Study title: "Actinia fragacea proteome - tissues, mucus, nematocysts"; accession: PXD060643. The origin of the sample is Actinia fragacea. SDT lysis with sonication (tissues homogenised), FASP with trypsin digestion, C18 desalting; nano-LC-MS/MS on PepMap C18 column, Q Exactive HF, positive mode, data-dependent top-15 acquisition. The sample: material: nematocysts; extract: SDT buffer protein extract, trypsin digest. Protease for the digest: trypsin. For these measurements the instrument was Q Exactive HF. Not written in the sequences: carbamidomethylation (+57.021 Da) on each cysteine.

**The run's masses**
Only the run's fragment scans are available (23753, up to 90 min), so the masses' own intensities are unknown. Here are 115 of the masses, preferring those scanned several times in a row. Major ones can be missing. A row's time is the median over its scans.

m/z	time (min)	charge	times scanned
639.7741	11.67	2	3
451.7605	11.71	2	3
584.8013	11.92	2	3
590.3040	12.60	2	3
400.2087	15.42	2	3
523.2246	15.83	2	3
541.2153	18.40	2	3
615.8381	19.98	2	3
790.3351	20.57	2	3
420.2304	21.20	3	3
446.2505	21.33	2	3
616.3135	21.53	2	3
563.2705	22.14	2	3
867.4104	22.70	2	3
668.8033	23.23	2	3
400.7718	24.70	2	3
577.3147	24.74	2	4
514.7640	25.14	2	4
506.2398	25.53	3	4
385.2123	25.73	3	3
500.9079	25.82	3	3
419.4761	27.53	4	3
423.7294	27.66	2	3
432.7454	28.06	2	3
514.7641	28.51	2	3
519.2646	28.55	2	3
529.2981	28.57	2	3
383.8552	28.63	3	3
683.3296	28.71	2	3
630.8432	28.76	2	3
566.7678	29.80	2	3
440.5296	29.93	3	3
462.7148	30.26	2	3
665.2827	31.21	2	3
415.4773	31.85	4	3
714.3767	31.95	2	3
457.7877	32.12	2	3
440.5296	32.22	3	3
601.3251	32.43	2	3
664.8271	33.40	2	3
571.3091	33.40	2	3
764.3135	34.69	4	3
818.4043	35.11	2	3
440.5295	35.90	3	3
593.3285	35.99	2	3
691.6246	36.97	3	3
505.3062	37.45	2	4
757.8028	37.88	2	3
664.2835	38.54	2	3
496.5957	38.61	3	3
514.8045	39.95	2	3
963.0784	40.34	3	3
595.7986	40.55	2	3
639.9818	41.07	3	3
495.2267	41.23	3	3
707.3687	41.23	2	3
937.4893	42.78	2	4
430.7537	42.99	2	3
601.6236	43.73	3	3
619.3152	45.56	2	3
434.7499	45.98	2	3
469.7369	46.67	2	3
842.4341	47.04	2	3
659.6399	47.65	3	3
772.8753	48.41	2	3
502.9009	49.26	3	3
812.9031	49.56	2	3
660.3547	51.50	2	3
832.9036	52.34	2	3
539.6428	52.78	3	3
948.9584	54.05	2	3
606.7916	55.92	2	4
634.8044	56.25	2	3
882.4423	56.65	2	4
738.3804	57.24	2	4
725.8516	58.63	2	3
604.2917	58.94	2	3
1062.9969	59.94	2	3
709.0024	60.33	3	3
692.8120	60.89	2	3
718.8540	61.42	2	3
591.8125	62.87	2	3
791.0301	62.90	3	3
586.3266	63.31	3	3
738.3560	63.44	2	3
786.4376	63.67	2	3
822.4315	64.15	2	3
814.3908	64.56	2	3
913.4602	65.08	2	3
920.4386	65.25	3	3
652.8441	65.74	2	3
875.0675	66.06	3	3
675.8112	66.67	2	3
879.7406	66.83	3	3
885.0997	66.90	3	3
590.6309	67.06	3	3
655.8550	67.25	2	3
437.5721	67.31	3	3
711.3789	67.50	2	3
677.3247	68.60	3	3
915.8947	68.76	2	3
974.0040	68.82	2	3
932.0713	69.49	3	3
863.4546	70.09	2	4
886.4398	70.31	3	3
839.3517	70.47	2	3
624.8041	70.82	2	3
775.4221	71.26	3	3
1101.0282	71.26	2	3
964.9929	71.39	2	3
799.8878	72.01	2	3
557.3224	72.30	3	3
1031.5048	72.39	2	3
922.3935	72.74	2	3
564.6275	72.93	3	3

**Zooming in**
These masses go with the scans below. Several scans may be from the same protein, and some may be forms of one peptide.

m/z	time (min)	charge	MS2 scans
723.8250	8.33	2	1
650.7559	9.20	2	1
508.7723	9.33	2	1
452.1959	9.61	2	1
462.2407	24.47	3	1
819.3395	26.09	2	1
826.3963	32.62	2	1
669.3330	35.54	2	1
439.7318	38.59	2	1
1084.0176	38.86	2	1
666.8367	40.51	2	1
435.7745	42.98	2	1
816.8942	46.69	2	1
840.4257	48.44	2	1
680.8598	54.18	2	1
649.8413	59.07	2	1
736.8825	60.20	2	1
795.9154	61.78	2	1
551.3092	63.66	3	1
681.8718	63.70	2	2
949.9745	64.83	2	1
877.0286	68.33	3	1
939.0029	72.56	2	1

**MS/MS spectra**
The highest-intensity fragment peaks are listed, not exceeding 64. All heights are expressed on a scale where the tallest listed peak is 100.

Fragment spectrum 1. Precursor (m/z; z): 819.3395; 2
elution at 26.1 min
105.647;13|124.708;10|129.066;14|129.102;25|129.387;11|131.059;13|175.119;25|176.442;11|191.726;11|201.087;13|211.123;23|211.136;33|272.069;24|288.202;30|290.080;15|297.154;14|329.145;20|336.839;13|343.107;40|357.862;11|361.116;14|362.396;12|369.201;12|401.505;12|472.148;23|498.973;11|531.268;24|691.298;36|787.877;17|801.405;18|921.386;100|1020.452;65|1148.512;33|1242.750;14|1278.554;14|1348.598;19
Proposed peptides:
1. ECAEQVTECPVCR | very high
Matched peaks: 175.12 [y1] | 201.09 [internal-AE] | 272.07 [b2-H2O] | 290.08 [b2] | 329.15 [internal-AEQ] | 343.11 [b3-H2O] | 361.12 [b3] | 472.15 [b4-H2O] | 531.27 [y4] | 691.30 [y5] | 921.39 [y7] | 1020.45 [y8] | 1148.51 [y9] | 1348.60 [y11]

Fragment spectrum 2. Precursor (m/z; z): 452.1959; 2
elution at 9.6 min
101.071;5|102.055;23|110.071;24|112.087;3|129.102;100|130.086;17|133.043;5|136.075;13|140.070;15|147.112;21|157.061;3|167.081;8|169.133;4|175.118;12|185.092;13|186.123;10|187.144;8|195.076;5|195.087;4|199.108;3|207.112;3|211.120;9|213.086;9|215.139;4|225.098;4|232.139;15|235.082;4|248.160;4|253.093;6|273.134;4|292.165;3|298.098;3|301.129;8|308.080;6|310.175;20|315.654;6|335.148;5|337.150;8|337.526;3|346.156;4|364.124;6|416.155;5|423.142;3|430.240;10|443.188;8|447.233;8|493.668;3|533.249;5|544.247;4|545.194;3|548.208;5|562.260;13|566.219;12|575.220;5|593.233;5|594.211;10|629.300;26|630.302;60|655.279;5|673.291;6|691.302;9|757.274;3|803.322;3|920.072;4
Proposed peptides:
1. (-17.03)-QTEDHYK | very high
Matched peaks: 101.07 [imm. Q] | 102.06 [imm. E] | 110.07 [imm. H] | 129.10 [y1-H2O] | 130.09 [y1-NH3] | 136.08 [imm. Y] | 147.11 [y1] | 185.09 [a2] | 195.08 [b2-H2O] | 213.09 [b2] | 292.17 [y2-H2O] | 310.18 [y2] | 337.15 [y5-H2O²⁺] | 346.16 [y5²⁺] | 416.16 [internal-DHY] | 443.19 [parent-H2O²⁺] | 447.23 [y3] | 544.25 [y4-H2O] | 545.19 [internal-EDHY] | 562.26 [y4] | 566.22 [a5] | 594.21 [b5] | 673.29 [y5-H2O] | 691.30 [y5] | 757.27 [b6]

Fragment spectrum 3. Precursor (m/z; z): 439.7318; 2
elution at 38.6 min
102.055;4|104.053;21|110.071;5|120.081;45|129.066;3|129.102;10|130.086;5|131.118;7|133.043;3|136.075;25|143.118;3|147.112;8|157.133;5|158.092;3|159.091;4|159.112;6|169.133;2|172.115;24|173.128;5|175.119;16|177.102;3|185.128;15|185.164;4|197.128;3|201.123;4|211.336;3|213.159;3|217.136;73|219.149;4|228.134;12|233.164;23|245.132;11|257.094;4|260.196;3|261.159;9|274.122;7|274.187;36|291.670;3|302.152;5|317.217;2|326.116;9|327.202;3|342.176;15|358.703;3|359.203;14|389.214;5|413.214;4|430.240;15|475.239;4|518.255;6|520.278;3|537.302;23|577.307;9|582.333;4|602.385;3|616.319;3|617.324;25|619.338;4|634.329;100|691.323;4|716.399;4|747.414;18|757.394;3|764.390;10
Proposed peptides:
1. MLGFAPSR | very high
Matched peaks: 104.05 [imm. M] | 120.08 [imm. F] | 158.09 [y1-NH3] | 175.12 [y1] | 217.14 [a2] | 245.13 [b2] | 302.15 [b3] | 342.18 [y3-NH3] | 359.20 [y3] | 413.21 [y4-NH3] | 430.24 [y4] | 577.31 [y5] | 616.32 [y6-H2O] | 634.33 [y6] | 747.41 [y7]

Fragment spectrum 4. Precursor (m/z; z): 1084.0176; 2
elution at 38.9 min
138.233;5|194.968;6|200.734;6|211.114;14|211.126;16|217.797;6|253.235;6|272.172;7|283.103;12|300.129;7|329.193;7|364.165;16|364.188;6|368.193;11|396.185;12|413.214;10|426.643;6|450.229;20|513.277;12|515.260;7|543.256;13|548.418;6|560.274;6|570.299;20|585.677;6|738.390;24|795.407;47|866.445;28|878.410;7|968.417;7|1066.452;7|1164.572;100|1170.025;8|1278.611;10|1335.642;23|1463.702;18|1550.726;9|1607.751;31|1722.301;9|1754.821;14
Proposed peptides:
1. GNAGLFGSQGNP(+15.99)GQAGPAGPSGPR | moderate
Matched peaks: 272.17 [y2] | 283.10 [b4-NH3] | 300.13 [b4] | 329.19 [y3] | 396.19 [b5-NH3] | 413.21 [b5] | 513.28 [y5] | 543.26 [b6-NH3] | 570.30 [y6] | 738.39 [y8] | 795.41 [y9] | 866.45 [y10] | 1164.57 [y13] | 1278.61 [y14] | 1335.64 [y15] | 1463.70 [y16] | 1550.73 [y17] | 1607.75 [y18] | 1754.82 [y19]

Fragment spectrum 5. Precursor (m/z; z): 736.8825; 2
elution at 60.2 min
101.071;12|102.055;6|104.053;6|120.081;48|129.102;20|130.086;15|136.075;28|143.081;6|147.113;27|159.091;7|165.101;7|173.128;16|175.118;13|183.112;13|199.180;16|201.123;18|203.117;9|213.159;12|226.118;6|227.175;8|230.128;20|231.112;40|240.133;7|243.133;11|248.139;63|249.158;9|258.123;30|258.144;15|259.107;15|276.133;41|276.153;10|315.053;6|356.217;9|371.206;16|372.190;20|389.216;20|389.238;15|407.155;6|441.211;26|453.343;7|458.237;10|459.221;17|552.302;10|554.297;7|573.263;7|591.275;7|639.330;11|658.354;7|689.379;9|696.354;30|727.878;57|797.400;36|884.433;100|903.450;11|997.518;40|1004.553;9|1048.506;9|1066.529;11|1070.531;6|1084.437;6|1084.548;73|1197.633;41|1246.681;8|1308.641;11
Proposed peptides:
1. QFLSLSTGSYLEK | very high
Matched peaks: 101.07 [a1] | 102.06 [imm. E] | 120.08 [imm. F] | 129.10 [y1-H2O] | 130.09 [y1-NH3] | 136.08 [imm. Y] | 147.11 [y1] | 173.13 [internal-LS-CO] | 183.11 [internal-LS-H2O] | 201.12 [internal-LS] | 243.13 [internal-LE] | 248.14 [a2] | 258.12 [b2-H2O] | 258.14 [y2-H2O] | 259.11 [b2-NH3] | 276.13 [b2] | 276.15 [y2] | 371.21 [b3-H2O] | 372.19 [b3-NH3] | 389.22 [b3] | 389.24 [y3] | 458.24 [b4-H2O] | 459.22 [b4-NH3] | 552.30 [y4] | 639.33 [y5] | 658.35 [b6-H2O] | 696.35 [y6] | 727.88 [parent-H2O²⁺] | 797.40 [y7] | 884.43 [y8] | 903.45 [b9-H2O] | 997.52 [y9] | 1308.64 [b12-H2O]

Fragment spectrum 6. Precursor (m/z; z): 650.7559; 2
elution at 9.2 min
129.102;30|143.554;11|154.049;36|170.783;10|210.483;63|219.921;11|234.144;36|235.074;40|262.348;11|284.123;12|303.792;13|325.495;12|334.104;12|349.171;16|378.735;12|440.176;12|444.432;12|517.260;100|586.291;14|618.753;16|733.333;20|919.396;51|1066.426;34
Proposed peptides:
1. SM(+15.99)M(+15.99)GETDPADSK | very high
Matched peaks: 129.10 [y1-H2O] | 234.14 [y2] | 235.07 [b2] | 284.12 [internal-DPA] | 334.10 [internal-M(+15.99)GE] | 349.17 [y3] | 517.26 [y5] | 618.75 [parent-CH4SO²⁺] | 733.33 [y7] | 919.40 [y9] | 1066.43 [y10]

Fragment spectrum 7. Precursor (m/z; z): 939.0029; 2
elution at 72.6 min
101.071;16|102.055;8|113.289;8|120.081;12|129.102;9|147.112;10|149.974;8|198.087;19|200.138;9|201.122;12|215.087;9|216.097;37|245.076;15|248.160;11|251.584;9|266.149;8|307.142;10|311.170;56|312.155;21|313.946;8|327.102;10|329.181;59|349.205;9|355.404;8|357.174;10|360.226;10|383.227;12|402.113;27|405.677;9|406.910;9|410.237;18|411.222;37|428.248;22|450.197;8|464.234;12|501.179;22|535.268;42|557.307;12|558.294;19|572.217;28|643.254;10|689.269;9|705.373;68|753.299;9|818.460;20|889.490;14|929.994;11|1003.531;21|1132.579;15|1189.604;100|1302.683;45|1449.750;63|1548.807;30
Proposed peptides:
1. QSIVFLGENAIGIADTTK | very high
Matched peaks: 101.07 [a1] | 102.06 [imm. E] | 120.08 [imm. F] | 129.10 [y1-H2O] | 147.11 [y1] | 198.09 [b2-H2O] | 201.12 [internal-SI] | 216.10 [b2] | 248.16 [y2] | 311.17 [b3-H2O] | 312.16 [b3-NH3] | 329.18 [b3] | 349.21 [y3] | 357.17 [internal-GIAD] | 360.23 [internal-IVF] | 410.24 [b4-H2O] | 411.22 [b4-NH3] | 428.25 [b4] | 464.23 [y4] | 535.27 [y5] | 557.31 [b5-H2O] | 558.29 [b5-NH3] | 705.37 [y7] | 818.46 [y8] | 889.49 [y9] | 929.99 [parent-H2O²⁺] | 1003.53 [y10] | 1132.58 [y11] | 1189.60 [y12] | 1302.68 [y13] | 1449.75 [y14] | 1548.81 [y15]

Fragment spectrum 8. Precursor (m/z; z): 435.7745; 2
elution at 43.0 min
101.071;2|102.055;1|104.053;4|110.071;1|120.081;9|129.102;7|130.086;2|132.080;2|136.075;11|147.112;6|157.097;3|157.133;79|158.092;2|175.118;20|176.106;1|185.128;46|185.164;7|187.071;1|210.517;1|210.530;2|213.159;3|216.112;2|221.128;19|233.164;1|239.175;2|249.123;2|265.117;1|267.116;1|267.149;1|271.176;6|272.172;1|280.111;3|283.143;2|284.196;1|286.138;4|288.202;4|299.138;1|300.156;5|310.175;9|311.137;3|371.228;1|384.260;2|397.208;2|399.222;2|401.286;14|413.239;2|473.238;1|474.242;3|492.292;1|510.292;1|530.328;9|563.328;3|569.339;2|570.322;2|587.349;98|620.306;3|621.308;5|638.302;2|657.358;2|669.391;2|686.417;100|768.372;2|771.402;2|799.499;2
Proposed peptides:
1. ALVGEIIR | very high
Matched peaks: 102.06 [imm. E] | 129.10 [internal-VG-CO] | 157.10 [internal-VG] | 157.13 [a2] | 158.09 [y1-NH3] | 175.12 [y1] | 185.13 [b2] | 185.16 [internal-LV-CO] | 187.07 [internal-GE] | 213.16 [internal-LV] | 271.18 [y2-NH3] | 284.20 [b3] | 286.14 [internal-VGE] | 288.20 [y2] | 300.16 [internal-GEI] | 384.26 [y3-NH3] | 399.22 [internal-LVGE] | 401.29 [y3] | 413.24 [internal-GEII] | 530.33 [y4] | 569.34 [y5-H2O] | 570.32 [y5-NH3] | 587.35 [y5] | 669.39 [y6-NH3] | 686.42 [y6] | 799.50 [y7]

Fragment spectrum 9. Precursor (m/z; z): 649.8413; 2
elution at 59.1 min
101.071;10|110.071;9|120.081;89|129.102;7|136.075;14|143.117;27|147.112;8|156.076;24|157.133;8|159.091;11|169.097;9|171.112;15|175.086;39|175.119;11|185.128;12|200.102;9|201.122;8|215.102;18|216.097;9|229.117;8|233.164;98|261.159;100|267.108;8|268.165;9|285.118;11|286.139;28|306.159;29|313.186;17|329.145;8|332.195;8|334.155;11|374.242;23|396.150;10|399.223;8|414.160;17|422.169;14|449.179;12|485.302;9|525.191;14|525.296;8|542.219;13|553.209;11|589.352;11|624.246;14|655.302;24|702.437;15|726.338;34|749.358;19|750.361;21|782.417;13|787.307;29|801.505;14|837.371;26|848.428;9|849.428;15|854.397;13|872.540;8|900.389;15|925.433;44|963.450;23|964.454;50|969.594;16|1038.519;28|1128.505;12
Proposed peptides:
1. LFLAQALQEEH | very high
Matched peaks: 101.07 [imm. Q] | 110.07 [imm. H] | 120.08 [imm. F] | 156.08 [y1] | 157.13 [internal-LA-CO] | 185.13 [internal-LA] | 200.10 [internal-AQ] | 233.16 [a2] | 261.16 [b2] | 267.11 [y2-H2O] | 285.12 [y2] | 313.19 [internal-LAQ] | 332.20 [internal-FLA] | 374.24 [b3] | 396.15 [y3-H2O] | 414.16 [y3] | 525.19 [y4-NH3] | 542.22 [y4] | 655.30 [y5] | 726.34 [y6] | 837.37 [y7-NH3] | 854.40 [y7] | 925.43 [y8] | 1038.52 [y9]

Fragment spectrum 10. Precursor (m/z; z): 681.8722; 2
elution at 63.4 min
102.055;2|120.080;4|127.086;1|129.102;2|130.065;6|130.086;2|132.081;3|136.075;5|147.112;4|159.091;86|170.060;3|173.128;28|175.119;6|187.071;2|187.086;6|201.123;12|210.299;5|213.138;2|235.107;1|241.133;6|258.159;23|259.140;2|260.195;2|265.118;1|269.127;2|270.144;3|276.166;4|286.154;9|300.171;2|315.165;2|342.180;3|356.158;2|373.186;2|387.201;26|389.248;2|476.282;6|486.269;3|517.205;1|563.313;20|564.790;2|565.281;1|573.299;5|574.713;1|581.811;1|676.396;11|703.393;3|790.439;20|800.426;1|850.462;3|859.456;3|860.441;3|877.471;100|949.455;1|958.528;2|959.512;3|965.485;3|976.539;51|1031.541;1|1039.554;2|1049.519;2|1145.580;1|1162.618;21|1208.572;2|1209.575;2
Proposed peptides:
1. SLWVSNLSSITR | very high
Matched peaks: 159.09 [imm. W] | 173.13 [a2] | 175.12 [y1] | 201.12 [b2] | 258.16 [internal-WV-CO] | 259.14 [y2-NH3] | 276.17 [y2] | 286.15 [internal-WV] | 300.17 [internal-LW] | 315.17 [internal-SNL] | 373.19 [internal-WVS] | 387.20 [b3] | 389.25 [y3] | 476.28 [y4] | 486.27 [b4] | 563.31 [y5] | 573.30 [b5] | 581.81 [y10²⁺] | 676.40 [y6] | 790.44 [y7] | 800.43 [b7] | 859.46 [y8-H2O] | 860.44 [y8-NH3] | 877.47 [y8] | 958.53 [y9-H2O] | 959.51 [y9-NH3] | 976.54 [y9] | 1162.62 [y10]

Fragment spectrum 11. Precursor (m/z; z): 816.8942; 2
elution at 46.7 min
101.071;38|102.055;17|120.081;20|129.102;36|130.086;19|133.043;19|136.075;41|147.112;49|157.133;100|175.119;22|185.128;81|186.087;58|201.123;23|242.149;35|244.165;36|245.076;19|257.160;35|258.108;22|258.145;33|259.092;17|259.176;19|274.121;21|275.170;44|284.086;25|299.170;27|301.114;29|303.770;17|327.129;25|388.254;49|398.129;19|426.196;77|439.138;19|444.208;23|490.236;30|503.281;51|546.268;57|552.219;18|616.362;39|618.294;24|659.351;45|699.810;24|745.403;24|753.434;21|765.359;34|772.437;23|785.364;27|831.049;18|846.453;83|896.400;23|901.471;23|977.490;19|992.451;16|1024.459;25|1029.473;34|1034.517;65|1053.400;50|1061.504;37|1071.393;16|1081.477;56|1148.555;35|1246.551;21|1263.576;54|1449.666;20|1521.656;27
Proposed peptides:
1. ALGQDNGMTELDIQK | high
Matched peaks: 101.07 [imm. Q] | 102.06 [imm. E] | 129.10 [y1-H2O] | 130.09 [y1-NH3] | 147.11 [y1] | 157.13 [a2] | 185.13 [b2] | 242.15 [b3] | 257.16 [y2-H2O] | 258.15 [y2-NH3] | 275.17 [y2] | 299.17 [internal-LGQ] | 301.11 [internal-GQD] | 388.25 [y3] | 503.28 [y4] | 616.36 [y5] | 745.40 [y6] | 846.45 [y7] | 977.49 [y8] | 1034.52 [y9] | 1148.56 [y10] | 1246.55 [y11-NH3] | 1263.58 [y11]

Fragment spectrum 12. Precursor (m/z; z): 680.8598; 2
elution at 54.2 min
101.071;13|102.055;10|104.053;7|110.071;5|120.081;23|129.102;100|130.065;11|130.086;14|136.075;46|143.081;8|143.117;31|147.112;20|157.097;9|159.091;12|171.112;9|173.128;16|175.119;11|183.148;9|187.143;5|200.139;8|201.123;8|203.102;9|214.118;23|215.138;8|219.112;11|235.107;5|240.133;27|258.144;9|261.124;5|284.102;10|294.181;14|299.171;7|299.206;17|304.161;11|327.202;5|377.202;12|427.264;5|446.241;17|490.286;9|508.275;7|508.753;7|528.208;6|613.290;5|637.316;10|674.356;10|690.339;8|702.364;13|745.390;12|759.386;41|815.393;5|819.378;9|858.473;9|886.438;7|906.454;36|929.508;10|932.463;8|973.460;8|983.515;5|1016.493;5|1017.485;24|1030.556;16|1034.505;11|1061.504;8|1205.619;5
Proposed peptides:
1. GVGIQFGPDITEK | very high
Matched peaks: 101.07 [imm. Q] | 102.06 [imm. E] | 120.08 [imm. F] | 129.10 [a2] | 130.09 [y1-NH3] | 143.12 [internal-GI-CO] | 147.11 [y1] | 157.10 [b2] | 171.11 [internal-GI] | 187.14 [internal-IT-CO] | 214.12 [b3] | 215.14 [internal-IT] | 258.14 [y2-H2O] | 299.17 [internal-GIQ] | 299.21 [a4] | 327.20 [b4] | 377.20 [y3] | 446.24 [internal-GIQF] | 490.29 [y4] | 508.75 [y9-H2O²⁺] | 702.36 [y6] | 759.39 [y7] | 906.45 [y8] | 1016.49 [y9-H2O] | 1017.49 [y9-NH3] | 1034.51 [y9]

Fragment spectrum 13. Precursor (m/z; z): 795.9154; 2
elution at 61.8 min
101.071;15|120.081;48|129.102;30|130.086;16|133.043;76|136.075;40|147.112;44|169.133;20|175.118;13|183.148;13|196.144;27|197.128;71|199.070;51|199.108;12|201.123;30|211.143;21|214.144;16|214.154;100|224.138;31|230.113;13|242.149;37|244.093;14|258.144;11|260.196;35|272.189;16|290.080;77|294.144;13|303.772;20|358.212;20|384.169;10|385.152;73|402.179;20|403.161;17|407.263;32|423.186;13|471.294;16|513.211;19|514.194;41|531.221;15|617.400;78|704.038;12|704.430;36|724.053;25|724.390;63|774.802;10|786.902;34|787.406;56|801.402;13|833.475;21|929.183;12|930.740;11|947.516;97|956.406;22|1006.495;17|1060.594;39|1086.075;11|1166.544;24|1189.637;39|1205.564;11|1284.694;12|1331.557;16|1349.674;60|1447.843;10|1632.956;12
Proposed peptides:
1. QLCEINESPLFLK | very high
Matched peaks: 101.07 [a1] | 120.08 [imm. F] | 129.10 [y1-H2O] | 130.09 [y1-NH3] | 133.04 [imm. C(cam)] | 147.11 [y1] | 183.15 [internal-PL-CO] | 211.14 [internal-PL] | 214.15 [a2] | 224.14 [b2-H2O] | 242.15 [b2] | 244.09 [internal-NE] | 260.20 [y2] | 290.08 [internal-CE] | 358.21 [internal-PLF] | 384.17 [b3-H2O] | 385.15 [b3-NH3] | 402.18 [b3] | 403.16 [internal-LCE] | 407.26 [y3] | 471.29 [internal-PLFL] | 513.21 [b4-H2O] | 514.19 [b4-NH3] | 531.22 [b4] | 617.40 [y5] | 704.43 [y6] | 786.90 [parent-H2O²⁺] | 787.41 [parent-H2O²⁺ iso1] | 833.48 [y7] | 947.52 [y8] | 956.41 [b8-H2O] | 1060.59 [y9] | 1166.54 [b10-H2O] | 1189.64 [y10] | 1349.67 [y11]

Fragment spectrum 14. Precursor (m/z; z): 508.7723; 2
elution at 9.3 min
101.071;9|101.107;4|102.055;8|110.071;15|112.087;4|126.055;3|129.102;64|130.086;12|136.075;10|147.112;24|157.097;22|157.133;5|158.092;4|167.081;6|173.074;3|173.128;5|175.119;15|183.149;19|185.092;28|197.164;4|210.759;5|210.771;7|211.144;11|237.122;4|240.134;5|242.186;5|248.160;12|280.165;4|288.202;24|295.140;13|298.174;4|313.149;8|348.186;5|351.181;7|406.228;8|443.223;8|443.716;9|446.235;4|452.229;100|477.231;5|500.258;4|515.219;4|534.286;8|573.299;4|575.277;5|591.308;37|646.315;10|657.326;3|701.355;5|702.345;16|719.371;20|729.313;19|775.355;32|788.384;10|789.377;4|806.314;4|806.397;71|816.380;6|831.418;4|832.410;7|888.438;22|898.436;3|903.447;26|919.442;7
Proposed peptides:
1. IPSQGGASATK | very high
Matched peaks: 101.07 [imm. Q] | 101.11 [imm. K] | 129.10 [y1-H2O] | 130.09 [y1-NH3] | 147.11 [y1] | 157.10 [internal-PS-CO] | 167.08 [internal-PS-H2O] | 183.15 [a2] | 185.09 [internal-PS] | 211.14 [b2] | 248.16 [y2] | 280.17 [b3-H2O] | 295.14 [internal-PSQ-H2O] | 298.17 [b3] | 313.15 [internal-PSQ] | 351.18 [y8-H2O²⁺] | 406.23 [y4] | 443.22 [y10-H2O²⁺] | 443.72 [y10-NH3²⁺] | 452.23 [y10²⁺] | 500.26 [parent-NH3²⁺] | 534.29 [y6] | 573.30 [y7-H2O] | 591.31 [y7] | 701.36 [y8-H2O] | 702.35 [y8-NH3] | 719.37 [y8] | 788.38 [y9-H2O] | 789.38 [y9-NH3] | 806.40 [y9] | 903.45 [y10]

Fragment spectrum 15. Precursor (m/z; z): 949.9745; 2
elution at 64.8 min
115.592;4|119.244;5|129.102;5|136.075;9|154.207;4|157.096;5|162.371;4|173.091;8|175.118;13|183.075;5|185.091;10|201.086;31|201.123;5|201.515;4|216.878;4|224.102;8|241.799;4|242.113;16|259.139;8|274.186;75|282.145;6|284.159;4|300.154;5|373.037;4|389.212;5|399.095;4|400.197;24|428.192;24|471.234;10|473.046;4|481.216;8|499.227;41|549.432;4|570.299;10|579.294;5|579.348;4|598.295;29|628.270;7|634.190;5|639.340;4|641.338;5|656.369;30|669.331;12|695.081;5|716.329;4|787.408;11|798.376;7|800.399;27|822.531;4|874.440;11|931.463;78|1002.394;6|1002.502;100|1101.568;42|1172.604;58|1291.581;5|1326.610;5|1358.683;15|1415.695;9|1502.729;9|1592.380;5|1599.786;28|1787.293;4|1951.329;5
Proposed peptides:
1. EAVPSGWAVAGSMPVADVR | very high
Matched peaks: 157.10 [internal-PS-CO] | 173.09 [a2] | 175.12 [y1] | 183.08 [b2-H2O] | 185.09 [internal-PS] | 201.09 [b2] | 224.10 [internal-PSG-H2O] | 242.11 [internal-PSG] | 274.19 [y2] | 282.15 [b3-H2O] | 284.16 [internal-VPS] | 300.15 [b3] | 389.21 [y3] | 428.19 [internal-PSGW] | 499.23 [internal-PSGWA] | 598.30 [internal-PSGWAV] | 639.34 [y6-NH3] | 656.37 [y6] | 787.41 [y7] | 798.38 [b8] | 800.40 [y16²⁺] | 874.44 [y8] | 931.46 [y9] | 1002.50 [y10] | 1101.57 [y11] | 1172.60 [y12] | 1358.68 [y13] | 1415.70 [y14] | 1502.73 [y15] | 1599.79 [y16]

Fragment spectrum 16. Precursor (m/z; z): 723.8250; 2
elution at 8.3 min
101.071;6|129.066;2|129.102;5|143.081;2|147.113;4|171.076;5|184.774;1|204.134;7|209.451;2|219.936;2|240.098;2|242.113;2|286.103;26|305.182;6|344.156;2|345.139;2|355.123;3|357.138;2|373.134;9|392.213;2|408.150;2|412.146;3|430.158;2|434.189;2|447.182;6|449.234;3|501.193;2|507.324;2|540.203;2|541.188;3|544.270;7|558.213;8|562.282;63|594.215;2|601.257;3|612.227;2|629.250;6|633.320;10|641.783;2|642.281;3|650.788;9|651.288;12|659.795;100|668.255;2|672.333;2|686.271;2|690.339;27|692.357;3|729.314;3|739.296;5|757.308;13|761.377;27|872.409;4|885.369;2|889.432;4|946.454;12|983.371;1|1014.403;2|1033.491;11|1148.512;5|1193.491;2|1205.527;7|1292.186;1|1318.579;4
Proposed peptides:
1. GAP(+15.99)GDSGQAGAP(+15.99)GSTGK | high
Matched peaks: 101.07 [a2] | 129.07 [b2] | 129.10 [y1-H2O] | 143.08 [internal-P(+15.99)G-CO] | 147.11 [y1] | 171.08 [internal-P(+15.99)G] | 204.13 [y2] | 242.11 [b3] | 286.10 [internal-P(+15.99)GD] | 305.18 [y3] | 344.16 [internal-SGQA] | 357.14 [internal-AP(+15.99)GD] | 373.13 [internal-P(+15.99)GDS] | 392.21 [y4] | 430.16 [internal-P(+15.99)GDSG] | 449.23 [y5] | 501.19 [b6] | 540.20 [b7-H2O] | 544.27 [y6-H2O] | 558.21 [b7] | 562.28 [y6] | 633.32 [y7] | 650.79 [y15-H2O²⁺] | 651.29 [y15-NH3²⁺] | 659.80 [y15²⁺] | 668.26 [b8-H2O] | 672.33 [y8-H2O] | 686.27 [b8] | 690.34 [y8] | 729.31 [a9] | 739.30 [b9-H2O] | 757.31 [b9] | 761.38 [y9] | 872.41 [y10-NH3] | 885.37 [b11] | 889.43 [y10] | 946.45 [y11] | 1033.49 [y12] | 1148.51 [y13] | 1205.53 [y14] | 1318.58 [y15]

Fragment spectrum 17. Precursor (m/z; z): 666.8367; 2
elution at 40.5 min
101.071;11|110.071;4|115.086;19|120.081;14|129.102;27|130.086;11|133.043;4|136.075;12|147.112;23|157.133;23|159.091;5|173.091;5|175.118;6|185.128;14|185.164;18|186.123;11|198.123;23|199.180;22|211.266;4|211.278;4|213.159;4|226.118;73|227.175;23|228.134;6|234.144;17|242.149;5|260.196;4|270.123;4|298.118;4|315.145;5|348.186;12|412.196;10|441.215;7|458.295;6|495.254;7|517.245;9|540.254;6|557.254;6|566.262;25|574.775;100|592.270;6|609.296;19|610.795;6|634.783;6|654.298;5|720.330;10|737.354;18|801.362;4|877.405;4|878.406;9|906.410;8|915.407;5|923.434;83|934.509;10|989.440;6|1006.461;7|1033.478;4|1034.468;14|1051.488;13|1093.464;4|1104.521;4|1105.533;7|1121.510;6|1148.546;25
Proposed peptides:
1. IAPQWQNFNSK | very high
Matched peaks: 101.07 [imm. Q] | 120.08 [imm. F] | 129.10 [y1-H2O] | 130.09 [y1-NH3] | 147.11 [y1] | 157.13 [a2] | 159.09 [imm. W] | 185.13 [b2] | 198.12 [internal-PQ-CO] | 226.12 [internal-PQ] | 234.14 [y2] | 315.15 [internal-QW] | 348.19 [y3] | 412.20 [internal-PQW] | 495.25 [y4] | 517.25 [y8-H2O²⁺] | 540.25 [internal-PQWQ] | 566.26 [y9-NH3²⁺] | 574.78 [y9²⁺] | 592.27 [y5-NH3] | 609.30 [y5] | 654.30 [internal-PQWQN] | 720.33 [y6-NH3] | 737.35 [y6] | 801.36 [internal-PQWQNF] | 906.41 [y7-NH3] | 923.43 [y7] | 1033.48 [y8-H2O] | 1034.47 [y8-NH3] | 1051.49 [y8] | 1148.55 [y9]

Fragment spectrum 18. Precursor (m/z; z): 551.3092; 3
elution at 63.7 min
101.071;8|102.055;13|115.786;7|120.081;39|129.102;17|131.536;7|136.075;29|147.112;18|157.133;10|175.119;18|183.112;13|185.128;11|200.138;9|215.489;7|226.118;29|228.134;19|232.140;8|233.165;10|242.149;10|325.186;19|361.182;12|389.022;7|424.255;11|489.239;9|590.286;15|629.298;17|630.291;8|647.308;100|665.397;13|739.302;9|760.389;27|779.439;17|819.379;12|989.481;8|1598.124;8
Proposed peptides:
1. LNPQVVGALLGTQEGR | very high
Matched peaks: 101.07 [imm. Q] | 102.06 [imm. E] | 157.13 [internal-AL-CO] | 175.12 [y1] | 185.13 [internal-AL] | 200.14 [a2] | 226.12 [internal-PQ] | 228.13 [b2] | 232.14 [y2] | 242.15 [internal-GAL] | 325.19 [b3] | 361.18 [y3] | 424.26 [internal-PQVV] | 489.24 [y4] | 590.29 [y5] | 629.30 [y6-H2O] | 647.31 [y6] | 760.39 [y7] | 779.44 [b8]

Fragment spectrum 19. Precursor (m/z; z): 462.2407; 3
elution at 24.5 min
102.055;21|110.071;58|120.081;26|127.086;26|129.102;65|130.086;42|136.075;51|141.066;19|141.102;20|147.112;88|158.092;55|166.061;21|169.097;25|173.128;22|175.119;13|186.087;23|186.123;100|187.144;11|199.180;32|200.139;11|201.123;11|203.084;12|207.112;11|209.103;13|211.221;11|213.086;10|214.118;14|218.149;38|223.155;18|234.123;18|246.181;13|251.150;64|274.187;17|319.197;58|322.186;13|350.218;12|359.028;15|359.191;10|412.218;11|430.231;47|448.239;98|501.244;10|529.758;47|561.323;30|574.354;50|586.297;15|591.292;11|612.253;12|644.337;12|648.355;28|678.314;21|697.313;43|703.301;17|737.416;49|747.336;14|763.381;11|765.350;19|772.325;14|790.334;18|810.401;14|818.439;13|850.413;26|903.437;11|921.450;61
Proposed peptides:
1. NVLHASDSLETAK | very high
Matched peaks: 102.06 [imm. E] | 110.07 [imm. H] | 129.10 [y1-H2O] | 130.09 [y1-NH3] | 147.11 [y1] | 186.12 [a2] | 200.14 [y2-H2O] | 201.12 [y2-NH3] | 209.10 [internal-HA] | 214.12 [b2] | 218.15 [y2] | 223.16 [internal-LH-CO] | 251.15 [internal-LH] | 319.20 [y3] | 322.19 [internal-LHA] | 350.22 [internal-VLH] | 430.23 [y4-H2O] | 448.24 [y4] | 529.76 [y10²⁺] | 561.32 [y5] | 586.30 [y11²⁺] | 648.36 [y6] | 763.38 [y7] | 850.41 [y8] | 903.44 [y9-H2O] | 921.45 [y9]

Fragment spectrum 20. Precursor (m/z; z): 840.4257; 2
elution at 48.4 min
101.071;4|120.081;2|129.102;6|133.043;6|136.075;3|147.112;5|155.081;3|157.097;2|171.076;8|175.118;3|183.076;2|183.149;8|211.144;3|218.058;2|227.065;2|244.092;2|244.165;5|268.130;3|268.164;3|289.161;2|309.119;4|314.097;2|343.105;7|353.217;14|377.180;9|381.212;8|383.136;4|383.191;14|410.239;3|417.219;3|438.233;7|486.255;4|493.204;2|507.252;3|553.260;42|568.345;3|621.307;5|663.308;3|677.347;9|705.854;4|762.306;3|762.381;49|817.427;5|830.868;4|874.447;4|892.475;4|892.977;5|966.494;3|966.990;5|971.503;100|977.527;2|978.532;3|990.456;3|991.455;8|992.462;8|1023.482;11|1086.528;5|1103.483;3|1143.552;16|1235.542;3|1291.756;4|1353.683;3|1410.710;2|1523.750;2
Proposed peptides:
1. GVP(+15.99)GPIGDPGPVGFQGGR | high
Matched peaks: 101.07 [imm. Q] | 120.08 [imm. F] | 129.10 [a2] | 155.08 [internal-GP] | 157.10 [b2] | 171.08 [internal-P(+15.99)G] | 175.12 [y1] | 183.15 [internal-PI-CO] | 211.14 [internal-PI] | 268.13 [internal-P(+15.99)GP] | 268.16 [internal-GPI] | 289.16 [y3] | 381.21 [internal-P(+15.99)GPI] | 383.19 [internal-PIGD] | 417.22 [y4] | 438.23 [internal-P(+15.99)GPIG] | 486.26 [y10²⁺] | 553.26 [internal-P(+15.99)GPIGD] | 621.31 [y6] | 677.35 [y14²⁺] | 705.85 [y15²⁺] | 762.38 [y16²⁺] | 817.43 [y8] | 874.45 [y9] | 971.50 [y10] | 1086.53 [y11] | 1143.55 [y12] | 1353.68 [y14] | 1410.71 [y15] | 1523.75 [y16]

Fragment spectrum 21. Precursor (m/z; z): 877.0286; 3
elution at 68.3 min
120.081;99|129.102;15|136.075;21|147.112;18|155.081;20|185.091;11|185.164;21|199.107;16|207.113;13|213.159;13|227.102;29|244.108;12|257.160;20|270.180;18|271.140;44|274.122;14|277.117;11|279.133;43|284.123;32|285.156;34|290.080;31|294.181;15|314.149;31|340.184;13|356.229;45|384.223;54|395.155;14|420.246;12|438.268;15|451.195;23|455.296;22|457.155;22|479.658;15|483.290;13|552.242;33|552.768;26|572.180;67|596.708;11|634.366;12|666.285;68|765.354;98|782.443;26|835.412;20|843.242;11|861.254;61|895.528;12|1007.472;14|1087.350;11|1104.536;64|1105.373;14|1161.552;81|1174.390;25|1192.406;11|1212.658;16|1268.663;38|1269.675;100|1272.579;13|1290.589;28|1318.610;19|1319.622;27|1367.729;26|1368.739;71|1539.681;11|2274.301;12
Proposed peptides:
1. CEPDEDDPFSFEGPEIVNTSGCK | very high
Matched peaks: 120.08 [imm. F] | 129.10 [y1-H2O] | 147.11 [y1] | 284.12 [internal-EGP] | 290.08 [b2] | 340.18 [internal-PEI] | 451.20 [y4] | 457.16 [internal-PDED] | 552.24 [y5] | 552.77 [y10²⁺] | 572.18 [internal-PDEDD] | 666.29 [y6] | 765.35 [y7] | 843.24 [b7-H2O] | 861.25 [b7] | 1007.47 [y9] | 1104.54 [y10] | 1105.37 [b9] | 1161.55 [y11] | 1174.39 [b10-H2O] | 1192.41 [b10] | 1272.58 [y12-H2O] | 1290.59 [y12]

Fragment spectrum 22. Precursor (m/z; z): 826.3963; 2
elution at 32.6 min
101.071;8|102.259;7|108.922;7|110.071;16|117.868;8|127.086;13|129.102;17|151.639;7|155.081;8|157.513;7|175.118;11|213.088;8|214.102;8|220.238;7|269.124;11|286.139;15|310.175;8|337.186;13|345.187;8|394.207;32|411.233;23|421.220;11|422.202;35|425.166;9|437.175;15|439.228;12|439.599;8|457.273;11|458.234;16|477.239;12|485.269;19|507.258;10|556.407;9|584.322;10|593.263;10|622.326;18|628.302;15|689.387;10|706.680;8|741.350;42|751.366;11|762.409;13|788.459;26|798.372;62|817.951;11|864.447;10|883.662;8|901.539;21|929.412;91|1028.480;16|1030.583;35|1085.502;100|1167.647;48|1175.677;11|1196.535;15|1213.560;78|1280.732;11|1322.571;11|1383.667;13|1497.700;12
Proposed peptides:
1. GPNGLQGVMGP(+15.99)P(+15.99)GP(+15.99)P(+15.99)GR | moderate
Matched peaks: 101.07 [imm. Q] | 127.09 [a2] | 155.08 [b2] | 175.12 [y1] | 269.12 [b3] | 345.19 [y3] | 411.23 [a5] | 421.22 [b5-H2O] | 422.20 [b5-NH3] | 439.23 [b5] | 458.23 [y4] | 628.30 [y6] | 741.35 [y7] | 798.37 [y8] | 929.41 [y9] | 1028.48 [y10] | 1085.50 [y11] | 1196.54 [y12-NH3] | 1213.56 [y12] | 1383.67 [y14] | 1497.70 [y15]

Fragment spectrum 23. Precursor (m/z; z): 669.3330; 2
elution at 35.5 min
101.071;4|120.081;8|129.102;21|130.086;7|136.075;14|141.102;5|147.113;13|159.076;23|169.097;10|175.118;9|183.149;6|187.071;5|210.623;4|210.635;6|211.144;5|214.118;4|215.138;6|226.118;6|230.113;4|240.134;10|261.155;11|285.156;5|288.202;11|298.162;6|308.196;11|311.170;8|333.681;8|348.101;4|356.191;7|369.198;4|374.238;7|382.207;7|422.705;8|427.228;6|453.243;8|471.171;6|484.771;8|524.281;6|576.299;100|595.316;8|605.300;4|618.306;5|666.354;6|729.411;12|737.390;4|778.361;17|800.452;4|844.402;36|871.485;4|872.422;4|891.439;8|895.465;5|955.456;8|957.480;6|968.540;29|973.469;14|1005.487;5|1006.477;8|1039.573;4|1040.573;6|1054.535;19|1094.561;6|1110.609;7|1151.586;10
Proposed peptides:
1. GEPPLPEEDINK | very high
Matched peaks: 129.10 [y1-H2O] | 130.09 [y1-NH3] | 147.11 [y1] | 159.08 [a2] | 187.07 [b2] | 261.16 [y2] | 308.20 [internal-PPL] | 374.24 [y3] | 422.71 [y7²⁺] | 471.17 [internal-PEED] | 576.30 [y10²⁺] | 618.31 [y5] | 844.40 [y7] | 957.48 [y8] | 1054.54 [y9] | 1151.59 [y10]

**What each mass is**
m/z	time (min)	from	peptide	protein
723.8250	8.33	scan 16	GAP(+15.99)GDSGQAGAP(+15.99)GSTGK	Collagen alpha-1(I) chain-like (A0A6P8I2P7)
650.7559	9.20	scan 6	SM(+15.99)M(+15.99)GETDPADSK	Nucleoside diphosphate kinase (A0A6P8I8H1)
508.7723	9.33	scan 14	IPSQGGASATK	Scaffold attachment factor B1-like isoform X1 (A0A6P8I6C1)
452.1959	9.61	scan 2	(-17.03)-QTEDHYK	Nucleoside diphosphate kinase (A0A6P8I8H1)
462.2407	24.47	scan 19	NVLHASDSLETAK	Nucleoside diphosphate kinase (A0A6P8I8H1)
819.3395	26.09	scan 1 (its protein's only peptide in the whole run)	ECAEQVTECPVCR	RING-type E3 ubiquitin transferase (A0A6P8J6U5) (rests on one peptide)
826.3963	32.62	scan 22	GPNGLQGVMGP(+15.99)P(+15.99)GP(+15.99)P(+15.99)GR (uncertain)	Collagen alpha-1(I) chain-like (A0A6P8I2P7), if the peptide is right
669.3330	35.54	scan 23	GEPPLPEEDINK	Eukaryotic translation initiation factor 3 subunit H (A0A6P8HWD1)
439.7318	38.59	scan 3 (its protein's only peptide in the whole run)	MLGFAPSR	Calcium load-activated calcium channel (A0A6P8HZQ8) (rests on one peptide)
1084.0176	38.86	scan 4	GNAGLFGSQGNP(+15.99)GQAGPAGPSGPR (uncertain)	Collagen alpha-1(I) chain-like (A0A6P8I2P7), if the peptide is right
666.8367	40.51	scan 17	IAPQWQNFNSK	Uncharacterized protein LOC116298347 (A0A6P8I421)
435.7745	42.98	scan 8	ALVGEIIR	Nucleoside diphosphate kinase (A0A6P8I8H1)
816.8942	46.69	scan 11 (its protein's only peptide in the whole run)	ALGQDNGMTELDIQK	Metalloendopeptidase (A0A6P8IQS5) (rests on one peptide)
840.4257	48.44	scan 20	GVP(+15.99)GPIGDPGPVGFQGGR	Collagen alpha-1(I) chain-like (A0A6P8I2P7)
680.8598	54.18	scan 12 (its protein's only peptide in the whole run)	GVGIQFGPDITEK	protein-serine/threonine phosphatase (A0A6P8IG40) (rests on one peptide)
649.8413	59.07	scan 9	LFLAQALQEEH	Eukaryotic translation initiation factor 3 subunit H (A0A6P8HWD1)
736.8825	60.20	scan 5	QFLSLSTGSYLEK	Eukaryotic translation initiation factor 3 subunit H (A0A6P8HWD1)
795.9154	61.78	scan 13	QLCEINESPLFLK	COP9 signalosome complex subunit 6 (A0A6P8HPW2)
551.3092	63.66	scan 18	LNPQVVGALLGTQEGR	COP9 signalosome complex subunit 6 (A0A6P8HPW2)
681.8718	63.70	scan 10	SLWVSNLSSITR	Scaffold attachment factor B1-like isoform X1 (A0A6P8I6C1)
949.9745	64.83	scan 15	EAVPSGWAVAGSMPVADVR	Scaffold attachment factor B1-like isoform X1 (A0A6P8I6C1)
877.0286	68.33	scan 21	CEPDEDDPFSFEGPEIVNTSGCK	Nucleosome assembly protein 1-like 1 (A0A6P8J4J7)
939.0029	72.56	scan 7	QSIVFLGENAIGIADTTK	Uncharacterized protein LOC116298347 (A0A6P8I421)

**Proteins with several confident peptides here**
- Scans 2, 6, 8 and 19: 4 peptides of Nucleoside diphosphate kinase (LOC116296968, A0A6P8I8H1, Actinia tenebrosa). These scans cover residues 20-27, 44-50, 90-101 and 116-128 of its 151 residues.
- Scans 5, 9 and 23: 3 peptides of Eukaryotic translation initiation factor 3 subunit H (LOC116293583, A0A6P8HWD1, Actinia tenebrosa). These scans cover residues 210-222, 273-284 and 322-332 of its 332 residues.
- Scans 7 and 17: 2 peptides of Uncharacterized protein LOC116298347 (LOC116298347, A0A6P8I421, Actinia tenebrosa). These scans cover residues 188-198 and 259-276 of its 334 residues.
- Scans 10, 14 and 15: 3 peptides of Scaffold attachment factor B1-like isoform X1 (LOC116296390, A0A6P8I6C1, Actinia tenebrosa). These scans cover residues 401-412, 481-491 and 1102-1120 of its 1158 residues.
- Scans 13 and 18: 2 peptides of COP9 signalosome complex subunit 6 (LOC116291659, A0A6P8HPW2, Actinia tenebrosa). These scans cover residues 108-123 and 186-198 of its 372 residues.
- Scans 16 and 20: 2 peptides of Collagen alpha-1(I) chain-like (LOC116295454, A0A6P8I2P7, Actinia tenebrosa). These scans cover residues 450-467 and 612-628 of its 1609 residues. Scans 4 and 22 may belong here too.